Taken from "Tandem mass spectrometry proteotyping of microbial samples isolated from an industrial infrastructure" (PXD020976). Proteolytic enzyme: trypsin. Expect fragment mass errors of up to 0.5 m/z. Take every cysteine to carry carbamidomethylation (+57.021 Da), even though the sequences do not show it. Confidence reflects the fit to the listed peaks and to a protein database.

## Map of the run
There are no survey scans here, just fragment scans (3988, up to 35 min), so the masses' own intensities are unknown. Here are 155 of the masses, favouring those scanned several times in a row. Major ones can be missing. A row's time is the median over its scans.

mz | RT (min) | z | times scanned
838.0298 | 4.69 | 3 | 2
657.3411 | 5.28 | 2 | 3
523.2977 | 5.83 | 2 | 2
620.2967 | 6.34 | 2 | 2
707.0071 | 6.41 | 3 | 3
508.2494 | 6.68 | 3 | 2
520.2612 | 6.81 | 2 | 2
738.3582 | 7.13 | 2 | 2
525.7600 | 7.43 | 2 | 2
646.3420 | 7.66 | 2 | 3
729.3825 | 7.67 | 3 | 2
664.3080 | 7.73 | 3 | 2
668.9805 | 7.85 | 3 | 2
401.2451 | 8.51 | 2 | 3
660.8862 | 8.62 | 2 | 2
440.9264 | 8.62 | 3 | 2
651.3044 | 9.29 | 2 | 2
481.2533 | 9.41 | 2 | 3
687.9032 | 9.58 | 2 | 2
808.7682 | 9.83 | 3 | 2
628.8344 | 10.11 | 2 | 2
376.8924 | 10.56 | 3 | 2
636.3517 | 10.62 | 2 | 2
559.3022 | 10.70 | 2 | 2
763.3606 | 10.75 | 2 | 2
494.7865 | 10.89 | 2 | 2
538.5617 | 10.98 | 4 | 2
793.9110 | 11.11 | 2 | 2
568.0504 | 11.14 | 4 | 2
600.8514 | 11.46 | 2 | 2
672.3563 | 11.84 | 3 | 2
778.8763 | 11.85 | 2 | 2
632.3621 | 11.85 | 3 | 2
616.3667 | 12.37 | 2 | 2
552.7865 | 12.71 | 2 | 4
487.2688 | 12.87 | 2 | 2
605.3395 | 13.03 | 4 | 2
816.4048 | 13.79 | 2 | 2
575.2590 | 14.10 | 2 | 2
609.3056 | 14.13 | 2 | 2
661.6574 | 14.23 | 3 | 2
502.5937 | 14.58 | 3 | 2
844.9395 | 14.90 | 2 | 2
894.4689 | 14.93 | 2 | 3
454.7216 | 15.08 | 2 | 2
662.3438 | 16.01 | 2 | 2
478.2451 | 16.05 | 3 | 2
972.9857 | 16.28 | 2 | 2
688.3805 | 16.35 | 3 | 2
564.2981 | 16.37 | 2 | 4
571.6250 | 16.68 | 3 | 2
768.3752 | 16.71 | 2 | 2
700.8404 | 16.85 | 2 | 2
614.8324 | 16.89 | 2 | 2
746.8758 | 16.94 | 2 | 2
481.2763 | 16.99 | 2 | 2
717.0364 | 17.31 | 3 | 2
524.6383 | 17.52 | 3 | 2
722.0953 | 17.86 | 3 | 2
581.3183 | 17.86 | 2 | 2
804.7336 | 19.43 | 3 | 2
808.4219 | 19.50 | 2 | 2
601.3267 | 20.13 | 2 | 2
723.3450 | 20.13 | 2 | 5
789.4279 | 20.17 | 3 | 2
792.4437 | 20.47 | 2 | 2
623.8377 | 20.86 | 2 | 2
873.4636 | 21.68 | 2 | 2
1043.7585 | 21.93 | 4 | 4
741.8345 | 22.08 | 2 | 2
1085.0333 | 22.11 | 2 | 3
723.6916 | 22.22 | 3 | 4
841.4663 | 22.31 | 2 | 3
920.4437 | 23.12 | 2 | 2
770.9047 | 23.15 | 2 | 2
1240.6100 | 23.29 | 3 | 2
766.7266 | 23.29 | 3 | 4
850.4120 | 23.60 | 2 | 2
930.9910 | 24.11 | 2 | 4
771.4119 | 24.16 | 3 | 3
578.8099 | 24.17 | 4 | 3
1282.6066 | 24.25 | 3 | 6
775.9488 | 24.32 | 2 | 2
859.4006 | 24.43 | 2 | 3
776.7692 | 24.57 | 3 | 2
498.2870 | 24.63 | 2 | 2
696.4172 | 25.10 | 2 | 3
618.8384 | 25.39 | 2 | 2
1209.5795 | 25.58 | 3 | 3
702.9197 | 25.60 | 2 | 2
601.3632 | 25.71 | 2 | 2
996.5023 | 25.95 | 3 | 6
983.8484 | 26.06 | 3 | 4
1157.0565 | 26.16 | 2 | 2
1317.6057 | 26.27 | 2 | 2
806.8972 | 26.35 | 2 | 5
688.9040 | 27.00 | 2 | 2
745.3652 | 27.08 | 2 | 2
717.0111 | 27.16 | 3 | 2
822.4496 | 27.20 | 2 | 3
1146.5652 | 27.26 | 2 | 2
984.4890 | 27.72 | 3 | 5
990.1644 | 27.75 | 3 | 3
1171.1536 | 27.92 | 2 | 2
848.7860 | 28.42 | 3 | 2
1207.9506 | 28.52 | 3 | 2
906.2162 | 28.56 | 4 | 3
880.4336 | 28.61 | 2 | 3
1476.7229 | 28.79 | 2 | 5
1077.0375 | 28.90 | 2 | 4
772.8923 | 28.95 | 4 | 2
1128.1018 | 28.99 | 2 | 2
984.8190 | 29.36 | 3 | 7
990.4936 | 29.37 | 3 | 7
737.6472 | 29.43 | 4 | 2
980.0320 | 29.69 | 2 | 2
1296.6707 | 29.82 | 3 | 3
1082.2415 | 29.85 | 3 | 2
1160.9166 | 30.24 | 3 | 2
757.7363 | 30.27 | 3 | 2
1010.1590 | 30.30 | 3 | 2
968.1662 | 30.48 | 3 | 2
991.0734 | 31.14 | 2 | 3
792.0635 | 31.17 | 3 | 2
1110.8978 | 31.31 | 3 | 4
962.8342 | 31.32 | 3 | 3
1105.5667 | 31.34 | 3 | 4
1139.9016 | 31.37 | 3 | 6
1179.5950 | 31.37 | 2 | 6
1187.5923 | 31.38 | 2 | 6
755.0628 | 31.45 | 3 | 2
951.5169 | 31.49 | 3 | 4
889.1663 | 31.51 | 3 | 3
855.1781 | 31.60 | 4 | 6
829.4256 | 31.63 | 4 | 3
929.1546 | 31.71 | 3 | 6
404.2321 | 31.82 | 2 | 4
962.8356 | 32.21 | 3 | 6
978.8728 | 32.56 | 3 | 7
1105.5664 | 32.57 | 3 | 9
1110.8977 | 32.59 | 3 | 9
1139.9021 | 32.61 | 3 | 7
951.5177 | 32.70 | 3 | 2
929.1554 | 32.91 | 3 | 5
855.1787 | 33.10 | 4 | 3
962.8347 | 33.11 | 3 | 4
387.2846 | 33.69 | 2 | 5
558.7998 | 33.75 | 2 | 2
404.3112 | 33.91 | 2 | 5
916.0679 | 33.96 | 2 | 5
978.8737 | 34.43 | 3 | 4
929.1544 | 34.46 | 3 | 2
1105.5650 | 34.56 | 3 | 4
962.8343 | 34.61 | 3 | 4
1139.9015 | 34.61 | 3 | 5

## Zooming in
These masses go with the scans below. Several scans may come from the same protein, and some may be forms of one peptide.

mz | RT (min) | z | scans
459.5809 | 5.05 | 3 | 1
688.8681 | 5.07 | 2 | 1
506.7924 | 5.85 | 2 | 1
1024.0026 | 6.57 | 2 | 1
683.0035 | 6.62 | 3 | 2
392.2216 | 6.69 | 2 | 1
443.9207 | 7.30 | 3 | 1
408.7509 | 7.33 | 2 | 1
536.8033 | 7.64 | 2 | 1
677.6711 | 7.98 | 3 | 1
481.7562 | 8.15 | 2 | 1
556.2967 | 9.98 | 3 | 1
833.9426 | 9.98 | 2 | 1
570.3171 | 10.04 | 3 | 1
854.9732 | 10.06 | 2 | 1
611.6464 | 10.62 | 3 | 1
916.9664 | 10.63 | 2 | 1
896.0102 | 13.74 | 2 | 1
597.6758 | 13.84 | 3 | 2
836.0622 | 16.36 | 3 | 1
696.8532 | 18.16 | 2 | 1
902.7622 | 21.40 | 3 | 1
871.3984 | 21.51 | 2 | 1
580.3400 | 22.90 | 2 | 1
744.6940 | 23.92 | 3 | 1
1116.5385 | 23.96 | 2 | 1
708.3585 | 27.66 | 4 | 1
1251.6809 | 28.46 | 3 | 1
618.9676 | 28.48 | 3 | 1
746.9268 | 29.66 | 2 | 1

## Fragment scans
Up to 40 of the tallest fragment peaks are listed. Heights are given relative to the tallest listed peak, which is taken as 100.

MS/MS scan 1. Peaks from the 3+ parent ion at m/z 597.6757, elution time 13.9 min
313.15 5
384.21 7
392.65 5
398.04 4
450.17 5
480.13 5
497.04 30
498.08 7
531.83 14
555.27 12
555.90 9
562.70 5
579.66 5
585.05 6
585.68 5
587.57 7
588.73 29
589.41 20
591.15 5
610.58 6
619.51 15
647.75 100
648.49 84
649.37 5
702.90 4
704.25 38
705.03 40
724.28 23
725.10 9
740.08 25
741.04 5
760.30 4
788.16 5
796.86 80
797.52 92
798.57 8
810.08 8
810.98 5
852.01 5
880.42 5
Fragment annotation: [(450.17, "y9++"), (555.27, "y11++ +PI"), (619.51, "y12++ +Q"), (647.75, "y13++ +G"), (704.25, "y14++ +L"), (740.08, "y15++ +A"), (796.86, "y16++ +N"), (531.83, "y16+++"), (313.15, "b3 +VVN"), (384.21, "b4 +A")]
Candidate: VVNALGQPIDGKGPINAK - 90%
Source protein: ATP synthase subunit alpha (atpA, B2UGV1, Ralstonia pickettii)

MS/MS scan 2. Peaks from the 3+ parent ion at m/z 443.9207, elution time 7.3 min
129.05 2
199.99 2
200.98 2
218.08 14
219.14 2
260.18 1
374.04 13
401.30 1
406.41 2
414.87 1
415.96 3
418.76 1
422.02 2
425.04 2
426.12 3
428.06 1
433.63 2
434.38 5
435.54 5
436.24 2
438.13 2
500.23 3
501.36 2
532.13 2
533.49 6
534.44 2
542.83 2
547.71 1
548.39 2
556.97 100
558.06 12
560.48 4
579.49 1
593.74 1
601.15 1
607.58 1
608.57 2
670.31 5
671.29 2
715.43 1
Fragment annotation: [(218.08, "y2 +AK"), (415.96, "y9++"), (500.23, "b4"), (670.31, "b6 +GL"), (556.97, "b11++"), (129.05, "y1-H2O"), (671.29, "b6 isotope")]
Candidate: TRIEGLKAGADAK - 98%
Source protein: ATP synthase subunit alpha (atpA, B2UGV1, Ralstonia pickettii)

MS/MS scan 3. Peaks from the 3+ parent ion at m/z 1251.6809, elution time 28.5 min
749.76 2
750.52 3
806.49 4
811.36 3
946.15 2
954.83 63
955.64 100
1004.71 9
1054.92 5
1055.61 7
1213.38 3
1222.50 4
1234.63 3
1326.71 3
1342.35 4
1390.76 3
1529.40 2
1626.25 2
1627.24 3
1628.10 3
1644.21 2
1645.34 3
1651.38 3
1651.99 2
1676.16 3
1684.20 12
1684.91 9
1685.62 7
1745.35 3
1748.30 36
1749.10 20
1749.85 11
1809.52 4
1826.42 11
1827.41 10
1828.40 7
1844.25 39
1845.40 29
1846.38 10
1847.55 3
Fragment annotation: [(806.49, "y15++"), (954.83, "y18++ +PTV"), (1004.71, "y19++ +V"), (1326.71, "y26++"), (1390.76, "y27++ +Q"), (1529.40, "y29++ +NY"), (1628.10, "b31++"), (1684.20, "b32++ +L"), (1748.30, "b33++ +K"), (946.15, "y18-H2O++")]
Candidate: ALVAVLENYQNADGSVTVPTVLRPYLGGQEVLKPAA - 90%
Source protein: Serine--tRNA ligase (serS, A0A7X2HLV3, Ralstonia pickettii)

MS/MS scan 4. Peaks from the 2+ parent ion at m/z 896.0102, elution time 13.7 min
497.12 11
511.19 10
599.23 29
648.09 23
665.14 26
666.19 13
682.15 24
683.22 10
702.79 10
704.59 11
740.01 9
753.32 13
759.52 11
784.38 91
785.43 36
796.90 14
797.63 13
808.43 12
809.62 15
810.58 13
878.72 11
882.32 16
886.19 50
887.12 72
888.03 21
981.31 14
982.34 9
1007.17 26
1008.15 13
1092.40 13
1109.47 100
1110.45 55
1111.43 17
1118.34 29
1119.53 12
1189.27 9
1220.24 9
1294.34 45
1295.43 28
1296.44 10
Fragment annotation: [(599.23, "y6"), (784.38, "y8 +GK"), (1109.47, "y11 +PID"), (1294.34, "y13 +GQ"), (740.01, "y15++ +AL"), (796.90, "y16++ +N"), (497.12, "b5"), (682.15, "b7 +GQ"), (882.32, "y9-NH3"), (1092.40, "y11-NH3"), (665.14, "b7-NH3"), (887.12, "precursor-H2O++"), (666.19, "b7-NH3 isotope"), (683.22, "b7 isotope"), (785.43, "y8 isotope"), (1110.45, "y11 isotope"), (1295.43, "y13 isotope")]
Candidate: VVNALGQPIDGKGPINAK - 90%
Source protein: ATP synthase subunit alpha (atpA, B2UGV1, Ralstonia pickettii)

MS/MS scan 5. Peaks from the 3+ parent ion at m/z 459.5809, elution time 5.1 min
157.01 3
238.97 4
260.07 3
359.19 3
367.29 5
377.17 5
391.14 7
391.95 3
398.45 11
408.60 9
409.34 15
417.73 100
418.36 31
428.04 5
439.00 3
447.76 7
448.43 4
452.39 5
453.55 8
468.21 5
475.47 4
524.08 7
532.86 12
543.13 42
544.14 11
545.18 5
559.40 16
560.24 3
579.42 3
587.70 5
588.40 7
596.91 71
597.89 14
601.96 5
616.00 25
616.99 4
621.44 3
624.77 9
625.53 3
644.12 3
Fragment annotation: [(260.07, "y2 +IK"), (468.21, "y4 +AH"), (417.73, "y7++ +THQ"), (475.47, "y8++ +D"), (532.86, "y9++ +D"), (596.91, "y10++ +K"), (398.45, "y10+++"), (543.13, "b5"), (559.40, "b10++"), (616.00, "b11++ +I"), (453.55, "precursor-H2O+++"), (544.14, "b5 isotope")]
Candidate: AIKDDTHQAHIK - 99%
Source protein: DUF1840 domain-containing protein (DEE74_21525, A0A2P4RH28, Ralstonia pickettii)

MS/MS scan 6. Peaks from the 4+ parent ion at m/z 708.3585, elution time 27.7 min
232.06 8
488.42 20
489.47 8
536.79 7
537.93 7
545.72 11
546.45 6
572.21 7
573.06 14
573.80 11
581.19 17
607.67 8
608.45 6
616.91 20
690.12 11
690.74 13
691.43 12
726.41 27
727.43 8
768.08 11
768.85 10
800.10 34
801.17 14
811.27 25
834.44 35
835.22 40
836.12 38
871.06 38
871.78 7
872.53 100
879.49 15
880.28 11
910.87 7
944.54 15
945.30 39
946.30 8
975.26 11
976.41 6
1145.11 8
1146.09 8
Fragment annotation: [(800.10, "y14++"), (835.22, "y15++ +A"), (871.06, "y16++ +A"), (768.08, "y20+++"), (834.44, "y22+++ +AQ"), (872.53, "y23+++ +L"), (545.72, "b9++"), (616.91, "b11++ +AA"), (581.19, "y16+++ or b10++"), (690.74, "b12++ or y12++")]
Candidate: TDLAQYRELAAFAQFASDLDEATRK - 90%
Source protein: ATP synthase subunit alpha (atpA, B2UGV1, Ralstonia pickettii)

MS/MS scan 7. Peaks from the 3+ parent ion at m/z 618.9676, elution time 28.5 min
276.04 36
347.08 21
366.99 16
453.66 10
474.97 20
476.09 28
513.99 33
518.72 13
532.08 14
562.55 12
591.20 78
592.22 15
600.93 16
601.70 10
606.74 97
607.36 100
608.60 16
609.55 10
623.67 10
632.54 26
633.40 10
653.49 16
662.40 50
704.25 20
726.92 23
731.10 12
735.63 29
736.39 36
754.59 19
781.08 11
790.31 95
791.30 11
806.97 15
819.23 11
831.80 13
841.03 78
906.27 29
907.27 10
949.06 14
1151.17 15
Fragment annotation: [(276.04, "y2 +TR"), (347.08, "y3 +A"), (476.09, "y4 +E"), (591.20, "y5 +D"), (704.25, "y6 +L"), (819.23, "y7 +D"), (906.27, "y8 +S"), (453.66, "y8++"), (562.55, "y10++ +FA"), (662.40, "y12++ +AQ"), (735.63, "y13++ +F"), (806.97, "y15++ +AA"), (532.08, "b5"), (518.72, "b10++"), (754.59, "b14++"), (790.31, "b15++ +A"), (841.03, "b16++ +T"), (726.92, "y13-H2O++"), (366.99, "b4-H2O"), (623.67, "b12-H2O++"), (831.80, "b16-H2O++"), (592.22, "y5 isotope"), (907.27, "y8 isotope")]
Candidate: ELAAFAQFASDLDEATR - 99%
Source protein: ATP synthase subunit alpha (atpA, B2UGV1, Ralstonia pickettii)

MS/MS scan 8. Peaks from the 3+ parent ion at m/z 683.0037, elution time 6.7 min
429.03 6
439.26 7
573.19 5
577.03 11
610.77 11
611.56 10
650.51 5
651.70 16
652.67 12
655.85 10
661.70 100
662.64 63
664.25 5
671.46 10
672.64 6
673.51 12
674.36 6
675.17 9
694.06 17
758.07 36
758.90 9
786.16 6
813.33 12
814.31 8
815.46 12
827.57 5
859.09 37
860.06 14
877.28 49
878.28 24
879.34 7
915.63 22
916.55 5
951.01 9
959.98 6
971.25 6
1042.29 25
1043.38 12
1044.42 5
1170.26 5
Fragment annotation: [(877.28, "y7"), (439.26, "y7++"), (694.06, "y13++"), (815.46, "y15++ +DK"), (859.09, "y16++ +S"), (915.63, "y17++ +L"), (610.77, "y17+++"), (971.25, "b10"), (1042.29, "b11 +A"), (1170.26, "b12 +K"), (951.01, "b18++"), (813.33, "b16-H2O++"), (878.28, "y7 isotope"), (1043.38, "b11 isotope")]
Candidate: GCLSDKPAAAAKPM(ox)TQQEK - 99%
Source protein: Phosphate starvation-inducible protein PsiF (C0Q88_04110, A0A2N4TW14, Ralstonia pickettii)

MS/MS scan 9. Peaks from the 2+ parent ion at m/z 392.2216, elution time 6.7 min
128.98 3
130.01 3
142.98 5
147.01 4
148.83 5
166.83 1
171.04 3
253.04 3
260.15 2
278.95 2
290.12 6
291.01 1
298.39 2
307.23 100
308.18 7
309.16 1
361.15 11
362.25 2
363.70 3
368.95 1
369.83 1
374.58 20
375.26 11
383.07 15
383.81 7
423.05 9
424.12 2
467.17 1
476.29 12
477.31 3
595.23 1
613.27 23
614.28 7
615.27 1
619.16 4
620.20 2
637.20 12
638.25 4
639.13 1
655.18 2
Fragment annotation: [(147.01, "y1 +K"), (260.15, "y2 +L"), (361.15, "y3 +T"), (476.29, "y4 +D"), (613.27, "y5 +H"), (307.23, "y5++"), (363.70, "y6++ +L"), (171.04, "b2 +GL"), (423.05, "b4 +HD"), (637.20, "b6 +TL"), (128.98, "y1-H2O"), (290.12, "b3-H2O"), (619.16, "b6-H2O"), (142.98, "a2"), (383.07, "precursor-H2O++"), (362.25, "y3 isotope"), (424.12, "b4 isotope"), (477.31, "y4 isotope"), (614.28, "y5 isotope"), (638.25, "b6 isotope")]
Candidate: GLHDTLK - 99%
Source protein: ATP synthase subunit alpha (atpA, B2UGV1, Ralstonia pickettii)

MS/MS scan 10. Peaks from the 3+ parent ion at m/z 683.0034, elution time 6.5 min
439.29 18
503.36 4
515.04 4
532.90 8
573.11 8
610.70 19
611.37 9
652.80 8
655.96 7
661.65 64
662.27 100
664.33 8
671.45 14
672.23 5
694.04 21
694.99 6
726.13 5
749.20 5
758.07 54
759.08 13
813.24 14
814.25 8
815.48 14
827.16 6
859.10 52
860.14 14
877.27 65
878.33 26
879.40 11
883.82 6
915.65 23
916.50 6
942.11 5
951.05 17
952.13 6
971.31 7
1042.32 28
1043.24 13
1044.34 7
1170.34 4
Same precursor as scan 8 and at about the same time. Shared peaks include that scan's b18++, y7, y7++, y13++, y15++, y16++, y17++ and y17+++.
Fragment annotation: [(877.27, "y7"), (439.29, "y7++"), (503.36, "y8++ +K"), (694.04, "y13++"), (815.48, "y15++ +DK"), (859.10, "y16++ +S"), (915.65, "y17++ +L"), (610.70, "y17+++"), (532.90, "b5"), (971.31, "b10"), (1042.32, "b11 +A"), (1170.34, "b12 +K"), (951.05, "b18++"), (813.24, "b16-H2O++"), (878.33, "y7 isotope"), (1043.24, "b11 isotope")]
Candidate: GCLSDKPAAAAKPM(ox)TQQEK - 99%
Source protein: Phosphate starvation-inducible protein PsiF (C0Q88_04110, A0A2N4TW14, Ralstonia pickettii)

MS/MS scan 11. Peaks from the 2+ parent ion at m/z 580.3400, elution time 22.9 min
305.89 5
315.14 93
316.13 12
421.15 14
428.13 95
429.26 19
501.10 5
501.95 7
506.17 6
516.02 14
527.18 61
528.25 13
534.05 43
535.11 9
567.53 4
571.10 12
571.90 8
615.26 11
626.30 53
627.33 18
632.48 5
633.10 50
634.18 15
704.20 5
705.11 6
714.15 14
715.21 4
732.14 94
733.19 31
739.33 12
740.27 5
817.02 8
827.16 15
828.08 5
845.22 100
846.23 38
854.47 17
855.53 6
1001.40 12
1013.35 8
Fragment annotation: [(315.14, "y3 +PAK"), (428.13, "y4 +I"), (527.18, "y5 +V"), (626.30, "y6 +V"), (739.33, "y7 +L"), (854.47, "y8 +D"), (1001.40, "y9 +F"), (501.10, "y9++"), (305.89, "b3 +TGF"), (421.15, "b4 +D"), (534.05, "b5 +L"), (633.10, "b6 +V"), (732.14, "b7 +V"), (845.22, "b8 +I"), (1013.35, "b10 +PA"), (516.02, "b5-H2O"), (615.26, "b6-H2O"), (714.15, "b7-H2O"), (827.16, "b8-H2O"), (506.17, "a5"), (704.20, "a7"), (571.10, "precursor-H2O++"), (429.26, "y4 isotope"), (528.25, "y5 isotope"), (535.11, "b5 isotope"), (627.33, "y6 isotope"), (634.18, "b6 isotope"), (715.21, "b7-H2O isotope"), (733.19, "b7 isotope"), (740.27, "y7 isotope"), (828.08, "b8-H2O isotope"), (846.23, "b8 isotope"), (855.53, "y8 isotope")]
Candidate: TGFDLVVIPAK - 99%
Source protein: Uncharacterized protein (DEE74_16960, A0A7X2LAU9, Ralstonia pickettii)

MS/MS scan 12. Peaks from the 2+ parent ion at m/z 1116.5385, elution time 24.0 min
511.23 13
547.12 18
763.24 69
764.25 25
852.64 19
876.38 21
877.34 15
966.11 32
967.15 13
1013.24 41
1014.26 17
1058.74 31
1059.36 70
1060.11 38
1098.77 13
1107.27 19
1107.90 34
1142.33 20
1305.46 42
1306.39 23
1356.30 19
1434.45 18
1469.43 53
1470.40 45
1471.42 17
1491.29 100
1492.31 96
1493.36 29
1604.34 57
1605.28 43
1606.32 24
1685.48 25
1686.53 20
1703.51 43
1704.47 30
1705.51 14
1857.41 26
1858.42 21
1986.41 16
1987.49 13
Fragment annotation: [(547.12, "y5"), (763.24, "y7 +SE"), (876.38, "y8 +I"), (1013.24, "y9 +H"), (1142.33, "y10 +E"), (1305.46, "y11 +Y"), (1434.45, "y12 +E"), (1491.29, "y13 +G"), (1604.34, "y14 +L"), (1703.51, "y15 +V"), (852.64, "y15++"), (966.11, "y18++ +GAV"), (1059.36, "y20++ +SV"), (1356.30, "b13"), (1469.43, "b14 +I"), (1685.48, "b16 +SE"), (1857.41, "b18 +GD"), (1986.41, "b19 +E"), (1107.27, "precursor-H2O++"), (764.25, "y7 isotope"), (877.34, "y8 isotope"), (1014.26, "y9 isotope"), (1306.39, "y11 isotope"), (1470.40, "b14 isotope"), (1492.31, "y13 isotope"), (1605.28, "y14 isotope"), (1686.53, "b16 isotope"), (1704.47, "y15 isotope"), (1858.42, "b18 isotope"), (1987.49, "b19 isotope")]
Candidate: DSVGAVVLGEYEHISEGDEVK - 99%
Source protein: ATP synthase subunit alpha (atpA, B2UGV1, Ralstonia pickettii)

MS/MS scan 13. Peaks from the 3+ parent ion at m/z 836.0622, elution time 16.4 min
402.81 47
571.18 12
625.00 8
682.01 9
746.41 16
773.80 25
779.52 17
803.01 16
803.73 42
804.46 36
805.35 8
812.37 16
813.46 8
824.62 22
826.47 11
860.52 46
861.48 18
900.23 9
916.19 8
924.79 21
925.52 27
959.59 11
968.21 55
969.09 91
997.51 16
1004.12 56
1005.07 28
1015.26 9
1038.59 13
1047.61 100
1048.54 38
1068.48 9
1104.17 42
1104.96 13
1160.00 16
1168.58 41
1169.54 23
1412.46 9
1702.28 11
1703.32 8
Fragment annotation: [(804.46, "y7"), (402.81, "y7++"), (625.00, "y11++"), (682.01, "y12++ +N"), (746.41, "y13++ +E"), (803.73, "y14++ +D"), (860.52, "y15++ +L"), (924.79, "y16++ +E"), (968.21, "y17++ +S"), (1004.12, "y18++ +A"), (1047.61, "y19++ +S"), (1104.17, "y20++ +L"), (1168.58, "y21++ +E"), (779.52, "y21+++"), (803.01, "y22+++ +A"), (571.18, "b6"), (1015.26, "b10"), (916.19, "y16-H2O++"), (959.59, "y17-H2O++"), (1038.59, "y19-H2O++"), (997.51, "b10-H2O"), (900.23, "b17++ or b9"), (1160.00, "y21-NH3++ or y21-H2O++"), (805.35, "y7 isotope")]
Candidate: VAELSASELDENGEEEPPHLGQR - 99%
Source protein: DUF1840 domain-containing protein (DEE74_21525, A0A2P4RH28, Ralstonia pickettii)

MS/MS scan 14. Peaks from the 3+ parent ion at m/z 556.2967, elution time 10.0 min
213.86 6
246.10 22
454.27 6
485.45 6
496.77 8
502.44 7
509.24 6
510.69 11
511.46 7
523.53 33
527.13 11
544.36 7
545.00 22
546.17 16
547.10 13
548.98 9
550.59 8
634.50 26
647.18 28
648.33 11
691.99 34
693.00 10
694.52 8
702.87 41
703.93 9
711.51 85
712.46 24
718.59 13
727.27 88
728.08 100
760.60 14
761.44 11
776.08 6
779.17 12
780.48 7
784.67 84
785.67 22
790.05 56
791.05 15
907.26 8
Fragment annotation: [(246.10, "y2 +VK"), (647.18, "y6"), (634.50, "y11++"), (691.99, "y12++ +D"), (727.27, "y13++ +A"), (485.45, "y13+++"), (784.67, "y14++ +N"), (523.53, "y14+++"), (213.86, "b2 +VN"), (779.17, "b7"), (907.26, "b8 +K"), (454.27, "b8++"), (510.69, "b9++ +I"), (711.51, "b13++"), (760.60, "b14++ or y7"), (550.59, "precursor-H2O+++"), (648.33, "y6 isotope")]
Candidate: VNADHIEKITNGEVK - 99%
Source protein: a variant or close relative of ATP synthase subunit alpha (atpA, B2UGV1, Ralstonia pickettii)

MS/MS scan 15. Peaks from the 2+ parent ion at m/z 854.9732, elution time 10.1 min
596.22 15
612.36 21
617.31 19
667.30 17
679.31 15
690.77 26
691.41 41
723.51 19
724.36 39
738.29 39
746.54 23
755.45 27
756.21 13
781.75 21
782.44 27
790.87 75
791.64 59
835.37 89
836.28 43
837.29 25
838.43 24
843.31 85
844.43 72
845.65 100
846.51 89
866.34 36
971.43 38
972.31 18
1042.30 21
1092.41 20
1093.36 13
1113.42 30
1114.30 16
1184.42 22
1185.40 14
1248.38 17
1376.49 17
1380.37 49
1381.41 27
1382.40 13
Fragment annotation: [(617.31, "y5"), (843.31, "y7 +PE"), (971.43, "y8 +K"), (1042.30, "y9 +A"), (1113.42, "y10 +A"), (1184.42, "y11 +A"), (690.77, "y13++ +PV"), (755.45, "y14++ +E"), (790.87, "y15++ +A"), (596.22, "b6"), (667.30, "b7 +A"), (738.29, "b8 +A"), (866.34, "b9 +K"), (1092.41, "b11 +PE"), (1376.49, "b14 +GVQ"), (781.75, "b15++ or y15-H2O++"), (845.65, "precursor-H2O++"), (972.31, "y8 isotope"), (1093.36, "b11 isotope"), (1114.30, "y10 isotope"), (1185.40, "y11 isotope")]
Candidate: KAEPVAAAKPEGVQWK - 99%
Source protein: Uncharacterized protein (DEE74_16960, A0A7X2LAU9, Ralstonia pickettii)

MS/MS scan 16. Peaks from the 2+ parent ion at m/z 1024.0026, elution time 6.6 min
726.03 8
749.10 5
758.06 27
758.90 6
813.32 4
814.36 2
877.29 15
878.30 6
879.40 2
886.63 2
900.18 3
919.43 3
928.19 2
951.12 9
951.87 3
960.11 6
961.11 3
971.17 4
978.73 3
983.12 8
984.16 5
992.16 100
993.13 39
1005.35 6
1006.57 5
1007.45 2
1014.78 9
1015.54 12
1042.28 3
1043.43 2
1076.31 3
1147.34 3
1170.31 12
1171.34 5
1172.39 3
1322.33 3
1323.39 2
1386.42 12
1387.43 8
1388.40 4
The same neutral mass as scan 8, in a different charge state and at about the same time. Shared peaks include scan 8's b10, b11, b12 and y7.
Fragment annotation: [(877.29, "y7"), (1005.35, "y8 +K"), (1076.31, "y9 +A"), (1147.34, "y10 +A"), (1386.42, "y13 +PAA"), (758.06, "b7"), (900.18, "b9 +AA"), (971.17, "b10 +A"), (1042.28, "b11 +A"), (1170.31, "b12 +K"), (1014.78, "precursor-H2O++"), (758.90, "b7 isotope"), (878.30, "y7 isotope"), (1043.43, "b11 isotope"), (1171.34, "b12 isotope"), (1387.43, "y13 isotope")]
Candidate: GCLSDKPAAAAKPM(ox)TQQEK - 90%
Source protein: Phosphate starvation-inducible protein PsiF (C0Q88_04110, A0A2N4TW14, Ralstonia pickettii)

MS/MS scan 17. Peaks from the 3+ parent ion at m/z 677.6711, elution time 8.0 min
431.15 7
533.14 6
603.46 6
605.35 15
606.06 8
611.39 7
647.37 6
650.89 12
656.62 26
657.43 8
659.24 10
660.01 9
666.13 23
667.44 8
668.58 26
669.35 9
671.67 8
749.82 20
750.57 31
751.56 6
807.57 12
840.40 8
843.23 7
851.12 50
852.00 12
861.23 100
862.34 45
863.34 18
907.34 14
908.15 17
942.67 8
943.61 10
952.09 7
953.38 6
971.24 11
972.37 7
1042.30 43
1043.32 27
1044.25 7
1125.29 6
Relative to scan 10, the neutral mass is about 16.00 Da lighter. Shared peaks include scan 10's b5, b10 and b11. Moved by the same mass, divided by the ion's charge: scan 10's b18++ to 942.67, y7 to 861.23, y7++ to 431.15, y15++ to 807.57, y16++ to 851.12.
Fragment annotation: [(861.23, "y7"), (431.15, "y7++"), (749.82, "y14++"), (807.57, "y15++ +D"), (851.12, "y16++ +S"), (907.34, "y17++ +L"), (605.35, "y17+++"), (533.14, "b5"), (971.24, "b10"), (1042.30, "b11 +A"), (750.57, "b15++"), (942.67, "b18++ +QQE"), (843.23, "y7-H2O"), (953.38, "b10-H2O"), (671.67, "precursor-H2O+++"), (862.34, "y7 isotope"), (1043.32, "b11 isotope")]
Candidate: GCLSDKPAAAAKPMTQQEK - 99%
Source protein: Phosphate starvation-inducible protein PsiF (C0Q88_04110, A0A2N4TW14, Ralstonia pickettii)

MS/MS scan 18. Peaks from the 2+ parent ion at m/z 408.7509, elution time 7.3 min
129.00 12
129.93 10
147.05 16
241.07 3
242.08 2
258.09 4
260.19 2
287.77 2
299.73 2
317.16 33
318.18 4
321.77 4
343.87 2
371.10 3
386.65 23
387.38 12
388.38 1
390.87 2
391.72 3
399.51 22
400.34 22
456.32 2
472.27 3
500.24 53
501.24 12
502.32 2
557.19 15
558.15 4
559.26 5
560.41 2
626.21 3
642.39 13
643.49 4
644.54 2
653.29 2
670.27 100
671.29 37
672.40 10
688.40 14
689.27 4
Fragment annotation: [(147.05, "y1 +K"), (260.19, "y2 +L"), (317.16, "y3 +G"), (559.26, "y5 +IE"), (258.09, "b2 +TR"), (371.10, "b3 +I"), (500.24, "b4 +E"), (557.19, "b5 +G"), (670.27, "b6 +L"), (129.00, "y1-H2O"), (241.07, "b2-NH3"), (653.29, "b6-NH3"), (472.27, "a4"), (399.51, "precursor-H2O++"), (501.24, "b4 isotope"), (558.15, "b5 isotope"), (560.41, "y5 isotope"), (671.29, "b6 isotope")]
Candidate: TRIEGLK - 98%
Source protein: ATP synthase subunit alpha (atpA, B2UGV1, Ralstonia pickettii)

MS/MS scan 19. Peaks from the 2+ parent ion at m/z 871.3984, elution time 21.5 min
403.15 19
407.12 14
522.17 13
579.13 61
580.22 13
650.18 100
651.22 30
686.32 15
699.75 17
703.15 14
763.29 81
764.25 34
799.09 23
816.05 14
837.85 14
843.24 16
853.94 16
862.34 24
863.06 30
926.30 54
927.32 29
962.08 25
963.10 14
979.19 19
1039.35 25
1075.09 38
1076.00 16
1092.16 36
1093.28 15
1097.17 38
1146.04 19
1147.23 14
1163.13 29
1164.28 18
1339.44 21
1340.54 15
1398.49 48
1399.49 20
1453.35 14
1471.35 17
Fragment annotation: [(407.12, "y3 +MTR"), (522.17, "y4 +D"), (579.13, "y5 +G"), (650.18, "y6 +A"), (763.29, "y7 +I"), (926.30, "y8 +Y"), (1039.35, "y9 +L"), (1339.44, "y12 +GNE"), (403.15, "b3 +CEL"), (703.15, "b6 +GNE"), (816.05, "b7 +L"), (979.19, "b8 +Y"), (1092.16, "b9 +I"), (799.09, "b7-NH3"), (862.34, "precursor-H2O++"), (863.06, "precursor-NH3++"), (580.22, "y5 isotope"), (651.22, "y6 isotope"), (764.25, "y7 isotope"), (927.32, "y8 isotope"), (1093.28, "b9 isotope"), (1340.54, "y12 isotope")]
Candidate: CELGNELYIAGDMTR - 99%
Source protein: Uncharacterized protein (DEE74_16960, A0A7X2LAU9, Ralstonia pickettii)

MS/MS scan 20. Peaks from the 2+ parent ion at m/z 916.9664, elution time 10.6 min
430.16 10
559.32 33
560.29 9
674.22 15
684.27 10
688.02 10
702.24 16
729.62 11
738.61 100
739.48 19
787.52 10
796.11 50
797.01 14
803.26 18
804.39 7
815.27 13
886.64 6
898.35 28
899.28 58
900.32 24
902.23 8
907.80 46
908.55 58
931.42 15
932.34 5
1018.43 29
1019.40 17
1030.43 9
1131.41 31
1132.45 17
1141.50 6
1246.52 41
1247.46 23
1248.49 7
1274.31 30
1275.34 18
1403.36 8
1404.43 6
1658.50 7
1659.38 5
Fragment annotation: [(430.16, "y4"), (559.32, "y5 +E"), (674.22, "y6 +D"), (803.26, "y7 +E"), (931.42, "y8 +K"), (1018.43, "y9 +S"), (1131.41, "y10 +L"), (1246.52, "y11 +D"), (688.02, "y12++ +K"), (738.61, "y13++ +T"), (796.11, "y14++ +D"), (702.24, "b6"), (815.27, "b7 +L"), (902.23, "b8 +S"), (1030.43, "b9 +K"), (1403.36, "b12 +EDE"), (684.27, "b6-H2O"), (1141.50, "b10-H2O"), (907.80, "precursor-H2O++"), (560.29, "y5 isotope"), (804.39, "y7 isotope"), (932.34, "y8 isotope"), (1019.40, "y9 isotope"), (1132.45, "y10 isotope"), (1247.46, "y11 isotope"), (1404.43, "b12 isotope")]
Candidate: IEDTKDLSKEDEAALR - 99%
Source protein: a variant or close relative of ATP synthase subunit alpha (atpA, B2UGV1, Ralstonia pickettii)

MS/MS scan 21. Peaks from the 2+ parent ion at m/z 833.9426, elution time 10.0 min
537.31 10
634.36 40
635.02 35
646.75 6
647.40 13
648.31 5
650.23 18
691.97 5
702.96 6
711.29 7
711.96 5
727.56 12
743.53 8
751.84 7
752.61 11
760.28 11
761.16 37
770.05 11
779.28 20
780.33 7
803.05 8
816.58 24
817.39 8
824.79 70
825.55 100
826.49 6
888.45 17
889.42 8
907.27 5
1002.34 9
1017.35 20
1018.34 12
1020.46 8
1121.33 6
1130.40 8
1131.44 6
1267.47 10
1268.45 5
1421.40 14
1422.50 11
The same neutral mass as scan 14, in a different charge state and at about the same time. The peaks in common include that scan's b7, b8, b13++, y6, y11++, y12++ and y13++.
Fragment annotation: [(647.40, "y6"), (760.28, "y7 +I"), (888.45, "y8 +K"), (1017.35, "y9 +E"), (1130.40, "y10 +I"), (1267.47, "y11 +H"), (634.36, "y11++"), (691.97, "y12++ +D"), (727.56, "y13++ +A"), (537.31, "b5"), (650.23, "b6 +I"), (779.28, "b7 +E"), (907.27, "b8 +K"), (1020.46, "b9 +I"), (1121.33, "b10 +T"), (646.75, "b12++ +NG"), (1421.40, "b13 +E"), (711.29, "b13++"), (1002.34, "b9-H2O"), (761.16, "b7-H2O or b14++"), (824.79, "precursor-H2O++"), (648.31, "y6 isotope"), (780.33, "b7 isotope"), (1018.34, "y9 isotope"), (1131.44, "y10 isotope"), (1268.45, "y11 isotope"), (1422.50, "b13 isotope")]
Candidate: VNADHIEKITNGEVK - 99%
Source protein: a variant or close relative of ATP synthase subunit alpha (atpA, B2UGV1, Ralstonia pickettii)

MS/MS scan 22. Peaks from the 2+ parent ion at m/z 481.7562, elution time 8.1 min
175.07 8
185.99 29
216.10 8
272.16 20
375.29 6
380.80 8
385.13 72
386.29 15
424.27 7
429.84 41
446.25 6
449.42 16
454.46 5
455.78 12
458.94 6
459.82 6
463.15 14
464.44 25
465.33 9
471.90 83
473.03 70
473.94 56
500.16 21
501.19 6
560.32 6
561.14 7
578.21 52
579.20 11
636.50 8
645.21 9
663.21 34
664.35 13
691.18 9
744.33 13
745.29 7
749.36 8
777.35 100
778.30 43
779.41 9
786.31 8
Fragment annotation: [(175.07, "y1 +R"), (385.13, "y3 +LP"), (500.16, "y4 +D"), (663.21, "y5 +Y"), (777.35, "y6 +N"), (185.99, "b2 +GK"), (463.15, "b4 +NY"), (578.21, "b5 +D"), (691.18, "b6 +L"), (645.21, "y5-H2O"), (561.14, "b5-NH3"), (272.16, "y2 or a3"), (386.29, "y3 isotope"), (501.19, "y4 isotope"), (579.20, "b5 isotope"), (664.35, "y5 isotope"), (778.30, "y6 isotope")]
Candidate: GKNYDLPR - 99%
Source protein: Uncharacterized protein (DEE74_16960, A0A7X2LAU9, Ralstonia pickettii)

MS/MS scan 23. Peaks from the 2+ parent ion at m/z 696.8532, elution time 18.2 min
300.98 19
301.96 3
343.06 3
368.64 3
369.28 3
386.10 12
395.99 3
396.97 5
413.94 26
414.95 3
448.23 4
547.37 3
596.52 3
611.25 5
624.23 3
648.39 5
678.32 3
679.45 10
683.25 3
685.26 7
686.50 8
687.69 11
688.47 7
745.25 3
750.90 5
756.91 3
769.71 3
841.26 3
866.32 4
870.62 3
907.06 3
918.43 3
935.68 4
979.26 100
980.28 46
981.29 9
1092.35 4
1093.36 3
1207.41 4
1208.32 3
Fragment annotation: [(448.23, "y4"), (979.26, "y9"), (1092.35, "y10 +L"), (1207.41, "y11 +D"), (300.98, "b3 +AND"), (413.94, "b4 +L"), (745.25, "b7 +PSF"), (395.99, "b4-H2O"), (396.97, "b4-NH3"), (386.10, "a4"), (687.69, "precursor-H2O++"), (414.95, "b4 isotope"), (980.28, "y9 isotope"), (1093.36, "y10 isotope"), (1208.32, "y11 isotope")]
Candidate: ANDLPSFTVETAK - 99%
Source protein: Carbon monoxide dehydrogenase large chain (cutL, A0ABM9IQ84, Ralstonia pickettii)

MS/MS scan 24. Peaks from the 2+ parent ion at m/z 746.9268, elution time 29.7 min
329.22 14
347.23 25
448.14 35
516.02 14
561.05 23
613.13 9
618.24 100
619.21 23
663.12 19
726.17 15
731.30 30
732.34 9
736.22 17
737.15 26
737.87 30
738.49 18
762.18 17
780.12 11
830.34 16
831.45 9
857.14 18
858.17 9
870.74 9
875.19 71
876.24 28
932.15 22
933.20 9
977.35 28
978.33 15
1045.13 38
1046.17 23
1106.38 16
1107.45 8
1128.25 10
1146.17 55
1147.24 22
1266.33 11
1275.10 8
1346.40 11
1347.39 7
Fragment annotation: [(448.14, "y4"), (561.05, "y5 +L"), (618.24, "y6 +G"), (731.30, "y7 +L"), (830.34, "y8 +V"), (977.35, "y9 +F"), (1266.33, "y12 +MSA"), (516.02, "b5"), (663.12, "b6 +F"), (762.18, "b7 +V"), (875.19, "b8 +L"), (932.15, "b9 +G"), (1045.13, "b10 +L"), (1146.17, "b11 +T"), (1346.40, "b13 +EA"), (857.14, "b8-H2O"), (737.87, "precursor-H2O++"), (619.21, "y6 isotope"), (732.34, "y7 isotope"), (831.45, "y8 isotope"), (858.17, "b8-H2O isotope"), (876.24, "b8 isotope"), (933.20, "b9 isotope"), (978.33, "y9 isotope"), (1046.17, "b10 isotope"), (1147.24, "b11 isotope"), (1347.39, "b13 isotope")]
Candidate: LLMSAFVLGLTEAK - 99%
Source protein: Carbon monoxide dehydrogenase large chain (cutL, A0ABM9IQ84, Ralstonia pickettii)

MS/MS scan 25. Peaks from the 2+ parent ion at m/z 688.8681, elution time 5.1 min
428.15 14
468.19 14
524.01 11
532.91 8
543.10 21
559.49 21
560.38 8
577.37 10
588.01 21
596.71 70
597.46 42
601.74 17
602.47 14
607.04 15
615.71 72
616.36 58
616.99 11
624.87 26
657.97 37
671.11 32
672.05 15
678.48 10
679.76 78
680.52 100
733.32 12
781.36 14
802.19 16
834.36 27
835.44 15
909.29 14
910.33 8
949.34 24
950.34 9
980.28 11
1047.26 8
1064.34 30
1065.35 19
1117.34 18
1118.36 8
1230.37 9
Same neutral mass as scan 5, in a different charge state and at about the same time. The peaks in common include scan 5's b5, b11++, y4, y9++ and y10++.
Fragment annotation: [(468.19, "y4"), (733.32, "y6 +HQ"), (834.36, "y7 +T"), (949.34, "y8 +D"), (1064.34, "y9 +D"), (532.91, "y9++"), (596.71, "y10++ +K"), (428.15, "b4"), (543.10, "b5 +D"), (781.36, "b7 +TH"), (909.29, "b8 +Q"), (980.28, "b9 +A"), (1117.34, "b10 +H"), (1230.37, "b11 +I"), (615.71, "b11++"), (1047.26, "y9-NH3"), (679.76, "precursor-H2O++"), (835.44, "y7 isotope"), (910.33, "b8 isotope"), (950.34, "y8 isotope"), (1065.35, "y9 isotope"), (1118.36, "b10 isotope")]
Candidate: AIKDDTHQAHIK - 99%
Source protein: DUF1840 domain-containing protein (DEE74_21525, A0A2P4RH28, Ralstonia pickettii)

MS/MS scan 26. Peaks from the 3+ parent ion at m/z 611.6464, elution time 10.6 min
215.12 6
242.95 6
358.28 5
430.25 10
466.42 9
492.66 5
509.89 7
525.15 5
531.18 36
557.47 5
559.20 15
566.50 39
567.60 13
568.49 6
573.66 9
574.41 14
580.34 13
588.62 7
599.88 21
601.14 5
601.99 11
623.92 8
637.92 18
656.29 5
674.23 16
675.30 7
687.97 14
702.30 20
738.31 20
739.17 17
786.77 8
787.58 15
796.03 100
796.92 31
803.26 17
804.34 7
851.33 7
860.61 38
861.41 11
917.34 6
The same neutral mass as scan 20, at another charge and at about the same time. The peaks in common include that scan's y4, y5, y6, y7, y12++ and y14++.
Fragment annotation: [(430.25, "y4"), (559.20, "y5 +E"), (674.23, "y6 +D"), (803.26, "y7 +E"), (466.42, "y8++ +K"), (509.89, "y9++ +S"), (566.50, "y10++ +L"), (623.92, "y11++ +D"), (687.97, "y12++ +K"), (796.03, "y14++ +DT"), (531.18, "y14+++"), (860.61, "y15++ +E"), (242.95, "b2 +IE"), (580.34, "b10++"), (637.92, "b11++ +D"), (656.29, "y6-H2O"), (786.77, "y14-H2O++"), (851.33, "y15-H2O++"), (215.12, "a2"), (702.30, "b6 or b12++"), (738.31, "y13++ or b13++"), (675.30, "y6 isotope"), (804.34, "y7 isotope")]
Candidate: IEDTKDLSKEDEAALR - 99%
Source protein: a variant or close relative of ATP synthase subunit alpha (atpA, B2UGV1, Ralstonia pickettii)

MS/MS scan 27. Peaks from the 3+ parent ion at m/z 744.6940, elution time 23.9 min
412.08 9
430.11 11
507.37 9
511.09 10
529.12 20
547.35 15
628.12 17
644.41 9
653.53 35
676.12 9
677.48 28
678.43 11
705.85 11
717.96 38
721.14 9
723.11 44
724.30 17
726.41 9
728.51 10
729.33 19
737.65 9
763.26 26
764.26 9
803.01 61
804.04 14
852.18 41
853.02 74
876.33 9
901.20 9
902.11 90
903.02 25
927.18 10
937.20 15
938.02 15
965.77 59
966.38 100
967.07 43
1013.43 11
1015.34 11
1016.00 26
Same neutral mass as scan 12, in a different charge state and at about the same time. Recurring here: that scan's y5, y7, y8, y9, y15++ and y18++.
Fragment annotation: [(547.35, "y5"), (676.12, "y6 +E"), (763.26, "y7 +S"), (876.33, "y8 +I"), (1013.43, "y9 +H"), (507.37, "y9++"), (653.53, "y11++ +YE"), (717.96, "y12++ +E"), (803.01, "y14++ +LG"), (852.18, "y15++ +V"), (902.11, "y16++ +V"), (966.38, "y18++ +GA"), (1015.34, "y19++ +V"), (677.48, "y19+++"), (430.11, "b5"), (529.12, "b6 +V"), (628.12, "b7 +V"), (412.08, "b5-H2O"), (511.09, "b6-H2O"), (726.41, "b14-H2O++"), (644.41, "y18+++ or y11-H2O++"), (764.26, "y7 isotope")]
Candidate: DSVGAVVLGEYEHISEGDEVK - 99%
Source protein: ATP synthase subunit alpha (atpA, B2UGV1, Ralstonia pickettii)

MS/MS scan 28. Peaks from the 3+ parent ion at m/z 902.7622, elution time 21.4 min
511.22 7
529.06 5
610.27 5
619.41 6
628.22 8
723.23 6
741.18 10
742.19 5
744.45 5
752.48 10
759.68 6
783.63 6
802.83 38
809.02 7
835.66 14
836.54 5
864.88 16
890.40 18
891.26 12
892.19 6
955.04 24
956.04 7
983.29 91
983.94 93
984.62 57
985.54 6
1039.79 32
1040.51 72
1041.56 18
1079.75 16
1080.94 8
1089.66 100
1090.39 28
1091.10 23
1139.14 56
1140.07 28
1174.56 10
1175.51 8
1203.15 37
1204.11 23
Against scan 27, this peptide measures about 474.20 Da heavier. The peaks in common include that scan's b7. Moved by the same mass, divided by the ion's charge: that scan's y9++ to 744.45 (y13++ here), y11++ to 890.40 (y15++ here), y12++ to 955.04 (y16++ here), y14++ to 1039.79 (y18++ here), y15++ to 1089.66 (y19++ here).
Fragment annotation: [(619.41, "y11++"), (744.45, "y13++ +HI"), (809.02, "y14++ +E"), (890.40, "y15++ +Y"), (955.04, "y16++ +E"), (983.29, "y17++ +G"), (1039.79, "y18++ +L"), (1089.66, "y19++ +V"), (1139.14, "y20++ +V"), (1174.56, "y21++ +A"), (783.63, "y21+++"), (1203.15, "y22++ +G"), (802.83, "y22+++"), (835.66, "y23+++ +V"), (628.22, "b7"), (741.18, "b8 +L"), (1090.39, "b11 +GEY"), (742.19, "b8 isotope")]
Candidate: DSVGAVVLGEYEHISEGDEVKCTGR - 99%
Source protein: ATP synthase subunit alpha (atpA, B2UGV1, Ralstonia pickettii)

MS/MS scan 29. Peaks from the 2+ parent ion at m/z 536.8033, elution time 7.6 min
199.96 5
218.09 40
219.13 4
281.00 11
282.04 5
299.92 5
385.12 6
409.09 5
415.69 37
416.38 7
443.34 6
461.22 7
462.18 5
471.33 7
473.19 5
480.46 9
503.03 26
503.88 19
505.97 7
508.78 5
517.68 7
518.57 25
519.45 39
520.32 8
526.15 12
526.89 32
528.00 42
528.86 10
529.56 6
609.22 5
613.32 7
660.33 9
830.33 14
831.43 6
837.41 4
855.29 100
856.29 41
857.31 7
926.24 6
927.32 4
Fragment annotation: [(218.09, "y2 +AK"), (461.22, "y5 +GAD"), (660.33, "y7 +KA"), (830.33, "y9 +GL"), (415.69, "y9++"), (480.46, "y10++ +E"), (299.92, "b3 +IEG"), (855.29, "b9"), (926.24, "b10 +A"), (199.96, "y2-H2O"), (837.41, "b9-H2O"), (385.12, "a4"), (528.00, "precursor-H2O++"), (831.43, "y9 isotope"), (856.29, "b9 isotope"), (927.32, "b10 isotope")]
Candidate: IEGLKAGADAK - 99%
Source protein: ATP synthase subunit alpha (atpA, B2UGV1, Ralstonia pickettii)

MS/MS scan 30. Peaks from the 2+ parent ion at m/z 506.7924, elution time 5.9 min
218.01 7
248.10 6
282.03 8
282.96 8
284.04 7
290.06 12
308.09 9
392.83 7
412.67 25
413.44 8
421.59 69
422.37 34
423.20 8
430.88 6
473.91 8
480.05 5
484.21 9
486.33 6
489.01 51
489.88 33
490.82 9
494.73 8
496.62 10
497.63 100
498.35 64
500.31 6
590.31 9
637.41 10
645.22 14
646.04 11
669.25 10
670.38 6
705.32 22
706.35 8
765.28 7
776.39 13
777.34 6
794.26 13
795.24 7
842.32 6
Relative to scan 9, this peptide measures about 229.14 Da heavier. Shared peaks include scan 9's b6. Moved by the same mass, divided by the ion's charge: that scan's y3 to 590.31 (y5 here), y4 to 705.32 (y6 here), y5 to 842.32 (y7 here), y5++ to 421.59 (y7++ here).
Fragment annotation: [(248.10, "y2 +TK"), (590.31, "y5 +TLK"), (705.32, "y6 +D"), (842.32, "y7 +H"), (421.59, "y7++"), (308.09, "b3 +GLH"), (637.41, "b6 +DTL"), (765.28, "b7 +K"), (412.67, "y7-H2O++"), (290.06, "b3-H2O"), (497.63, "precursor-H2O++"), (706.35, "y6 isotope")]
Candidate: GLHDTLKTK - 99%
Source protein: ATP synthase subunit alpha (atpA, B2UGV1, Ralstonia pickettii)

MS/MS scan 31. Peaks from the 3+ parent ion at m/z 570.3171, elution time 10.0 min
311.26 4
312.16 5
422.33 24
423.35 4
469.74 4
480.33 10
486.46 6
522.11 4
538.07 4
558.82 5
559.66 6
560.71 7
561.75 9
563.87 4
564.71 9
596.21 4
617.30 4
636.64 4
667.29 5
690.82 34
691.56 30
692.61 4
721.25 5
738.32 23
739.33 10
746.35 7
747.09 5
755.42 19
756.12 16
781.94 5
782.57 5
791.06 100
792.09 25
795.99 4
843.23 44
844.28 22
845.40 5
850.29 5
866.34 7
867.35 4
The same neutral mass as scan 15, in a different charge state and at about the same time. Recurring here: scan 15's b7, b8, b9, y5, y7, y13++, y14++ and y15++.
Fragment annotation: [(617.30, "y5"), (746.35, "y6 +E"), (843.23, "y7 +P"), (422.33, "y7++"), (486.46, "y8++ +K"), (690.82, "y13++"), (755.42, "y14++ +E"), (791.06, "y15++ +A"), (596.21, "b6"), (667.29, "b7 +A"), (738.32, "b8 +A"), (866.34, "b9 +K"), (312.16, "b3-NH3"), (739.33, "b8 isotope"), (844.28, "y7 isotope"), (867.35, "b9 isotope")]
Candidate: KAEPVAAAKPEGVQWK - 99%
Source protein: Uncharacterized protein (DEE74_16960, A0A7X2LAU9, Ralstonia pickettii)

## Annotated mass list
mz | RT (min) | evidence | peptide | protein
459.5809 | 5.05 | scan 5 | AIKDDTHQAHIK | DUF1840 domain-containing protein (A0A2P4RH28)
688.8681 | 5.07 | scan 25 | AIKDDTHQAHIK | DUF1840 domain-containing protein (A0A2P4RH28)
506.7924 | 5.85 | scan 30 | GLHDTLKTK | atpA
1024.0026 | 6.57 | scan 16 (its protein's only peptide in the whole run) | GCLSDKPAAAAKPM(ox)TQQEK | Phosphate starvation-inducible protein PsiF (A0A2N4TW14) (rests on one peptide)
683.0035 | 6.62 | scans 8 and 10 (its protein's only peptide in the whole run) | GCLSDKPAAAAKPM(ox)TQQEK | Phosphate starvation-inducible protein PsiF (A0A2N4TW14) (rests on one peptide)
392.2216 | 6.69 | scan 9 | GLHDTLK | atpA
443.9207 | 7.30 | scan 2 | TRIEGLKAGADAK | atpA
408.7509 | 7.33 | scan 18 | TRIEGLK | atpA
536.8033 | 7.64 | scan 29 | IEGLKAGADAK | atpA
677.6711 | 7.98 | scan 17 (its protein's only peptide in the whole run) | GCLSDKPAAAAKPMTQQEK | Phosphate starvation-inducible protein PsiF (A0A2N4TW14) (rests on one peptide)
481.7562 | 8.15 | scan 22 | GKNYDLPR | Uncharacterized protein (A0A7X2LAU9)
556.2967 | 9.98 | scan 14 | VNADHIEKITNGEVK | a variant or close relative of atpA
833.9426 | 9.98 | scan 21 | VNADHIEKITNGEVK | a variant or close relative of atpA
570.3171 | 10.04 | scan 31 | KAEPVAAAKPEGVQWK | Uncharacterized protein (A0A7X2LAU9)
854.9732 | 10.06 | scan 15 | KAEPVAAAKPEGVQWK | Uncharacterized protein (A0A7X2LAU9)
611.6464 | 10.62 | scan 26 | IEDTKDLSKEDEAALR | a variant or close relative of atpA
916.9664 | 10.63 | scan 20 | IEDTKDLSKEDEAALR | a variant or close relative of atpA
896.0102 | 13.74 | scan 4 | VVNALGQPIDGKGPINAK | atpA
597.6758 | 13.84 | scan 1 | VVNALGQPIDGKGPINAK | atpA
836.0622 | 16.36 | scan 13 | VAELSASELDENGEEEPPHLGQR | DUF1840 domain-containing protein (A0A2P4RH28)
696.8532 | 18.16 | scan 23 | ANDLPSFTVETAK | cutL
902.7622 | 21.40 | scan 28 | DSVGAVVLGEYEHISEGDEVKCTGR | atpA
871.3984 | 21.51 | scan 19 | CELGNELYIAGDMTR | Uncharacterized protein (A0A7X2LAU9)
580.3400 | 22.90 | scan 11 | TGFDLVVIPAK | Uncharacterized protein (A0A7X2LAU9)
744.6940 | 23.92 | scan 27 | DSVGAVVLGEYEHISEGDEVK | atpA
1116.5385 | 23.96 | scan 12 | DSVGAVVLGEYEHISEGDEVK | atpA
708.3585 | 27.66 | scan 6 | TDLAQYRELAAFAQFASDLDEATRK | atpA
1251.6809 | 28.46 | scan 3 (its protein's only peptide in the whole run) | ALVAVLENYQNADGSVTVPTVLRPYLGGQEVLKPAA | serS (rests on one peptide)
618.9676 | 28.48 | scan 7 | ELAAFAQFASDLDEATR | atpA
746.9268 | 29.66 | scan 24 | LLMSAFVLGLTEAK | cutL

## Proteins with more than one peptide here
- Scans 1, 2, 4, 6, 7, 9, 12, 14, 18, 20, 21, 26, 27, 28, 29 and 30: 12 peptides of ATP synthase subunit alpha (atpA, B2UGV1, Ralstonia pickettii) or of its close relatives.
- Scans 5, 13 and 25: 2 peptides of DUF1840 domain-containing protein (DEE74_21525, A0A2P4RH28, Ralstonia pickettii). These scans cover residues 51-85 of its 107 residues.
- Scans 11, 15, 19, 22 and 31: 4 peptides of Uncharacterized protein (DEE74_16960, A0A7X2LAU9, Ralstonia pickettii). These scans cover residues 44-74, 84-91 and 106-116 of its 180 residues.
- Scans 23 and 24: 2 peptides of Carbon monoxide dehydrogenase large chain (cutL, A0ABM9IQ84, Ralstonia pickettii). These scans cover residues 236-249 and 720-732 of its 792 residues.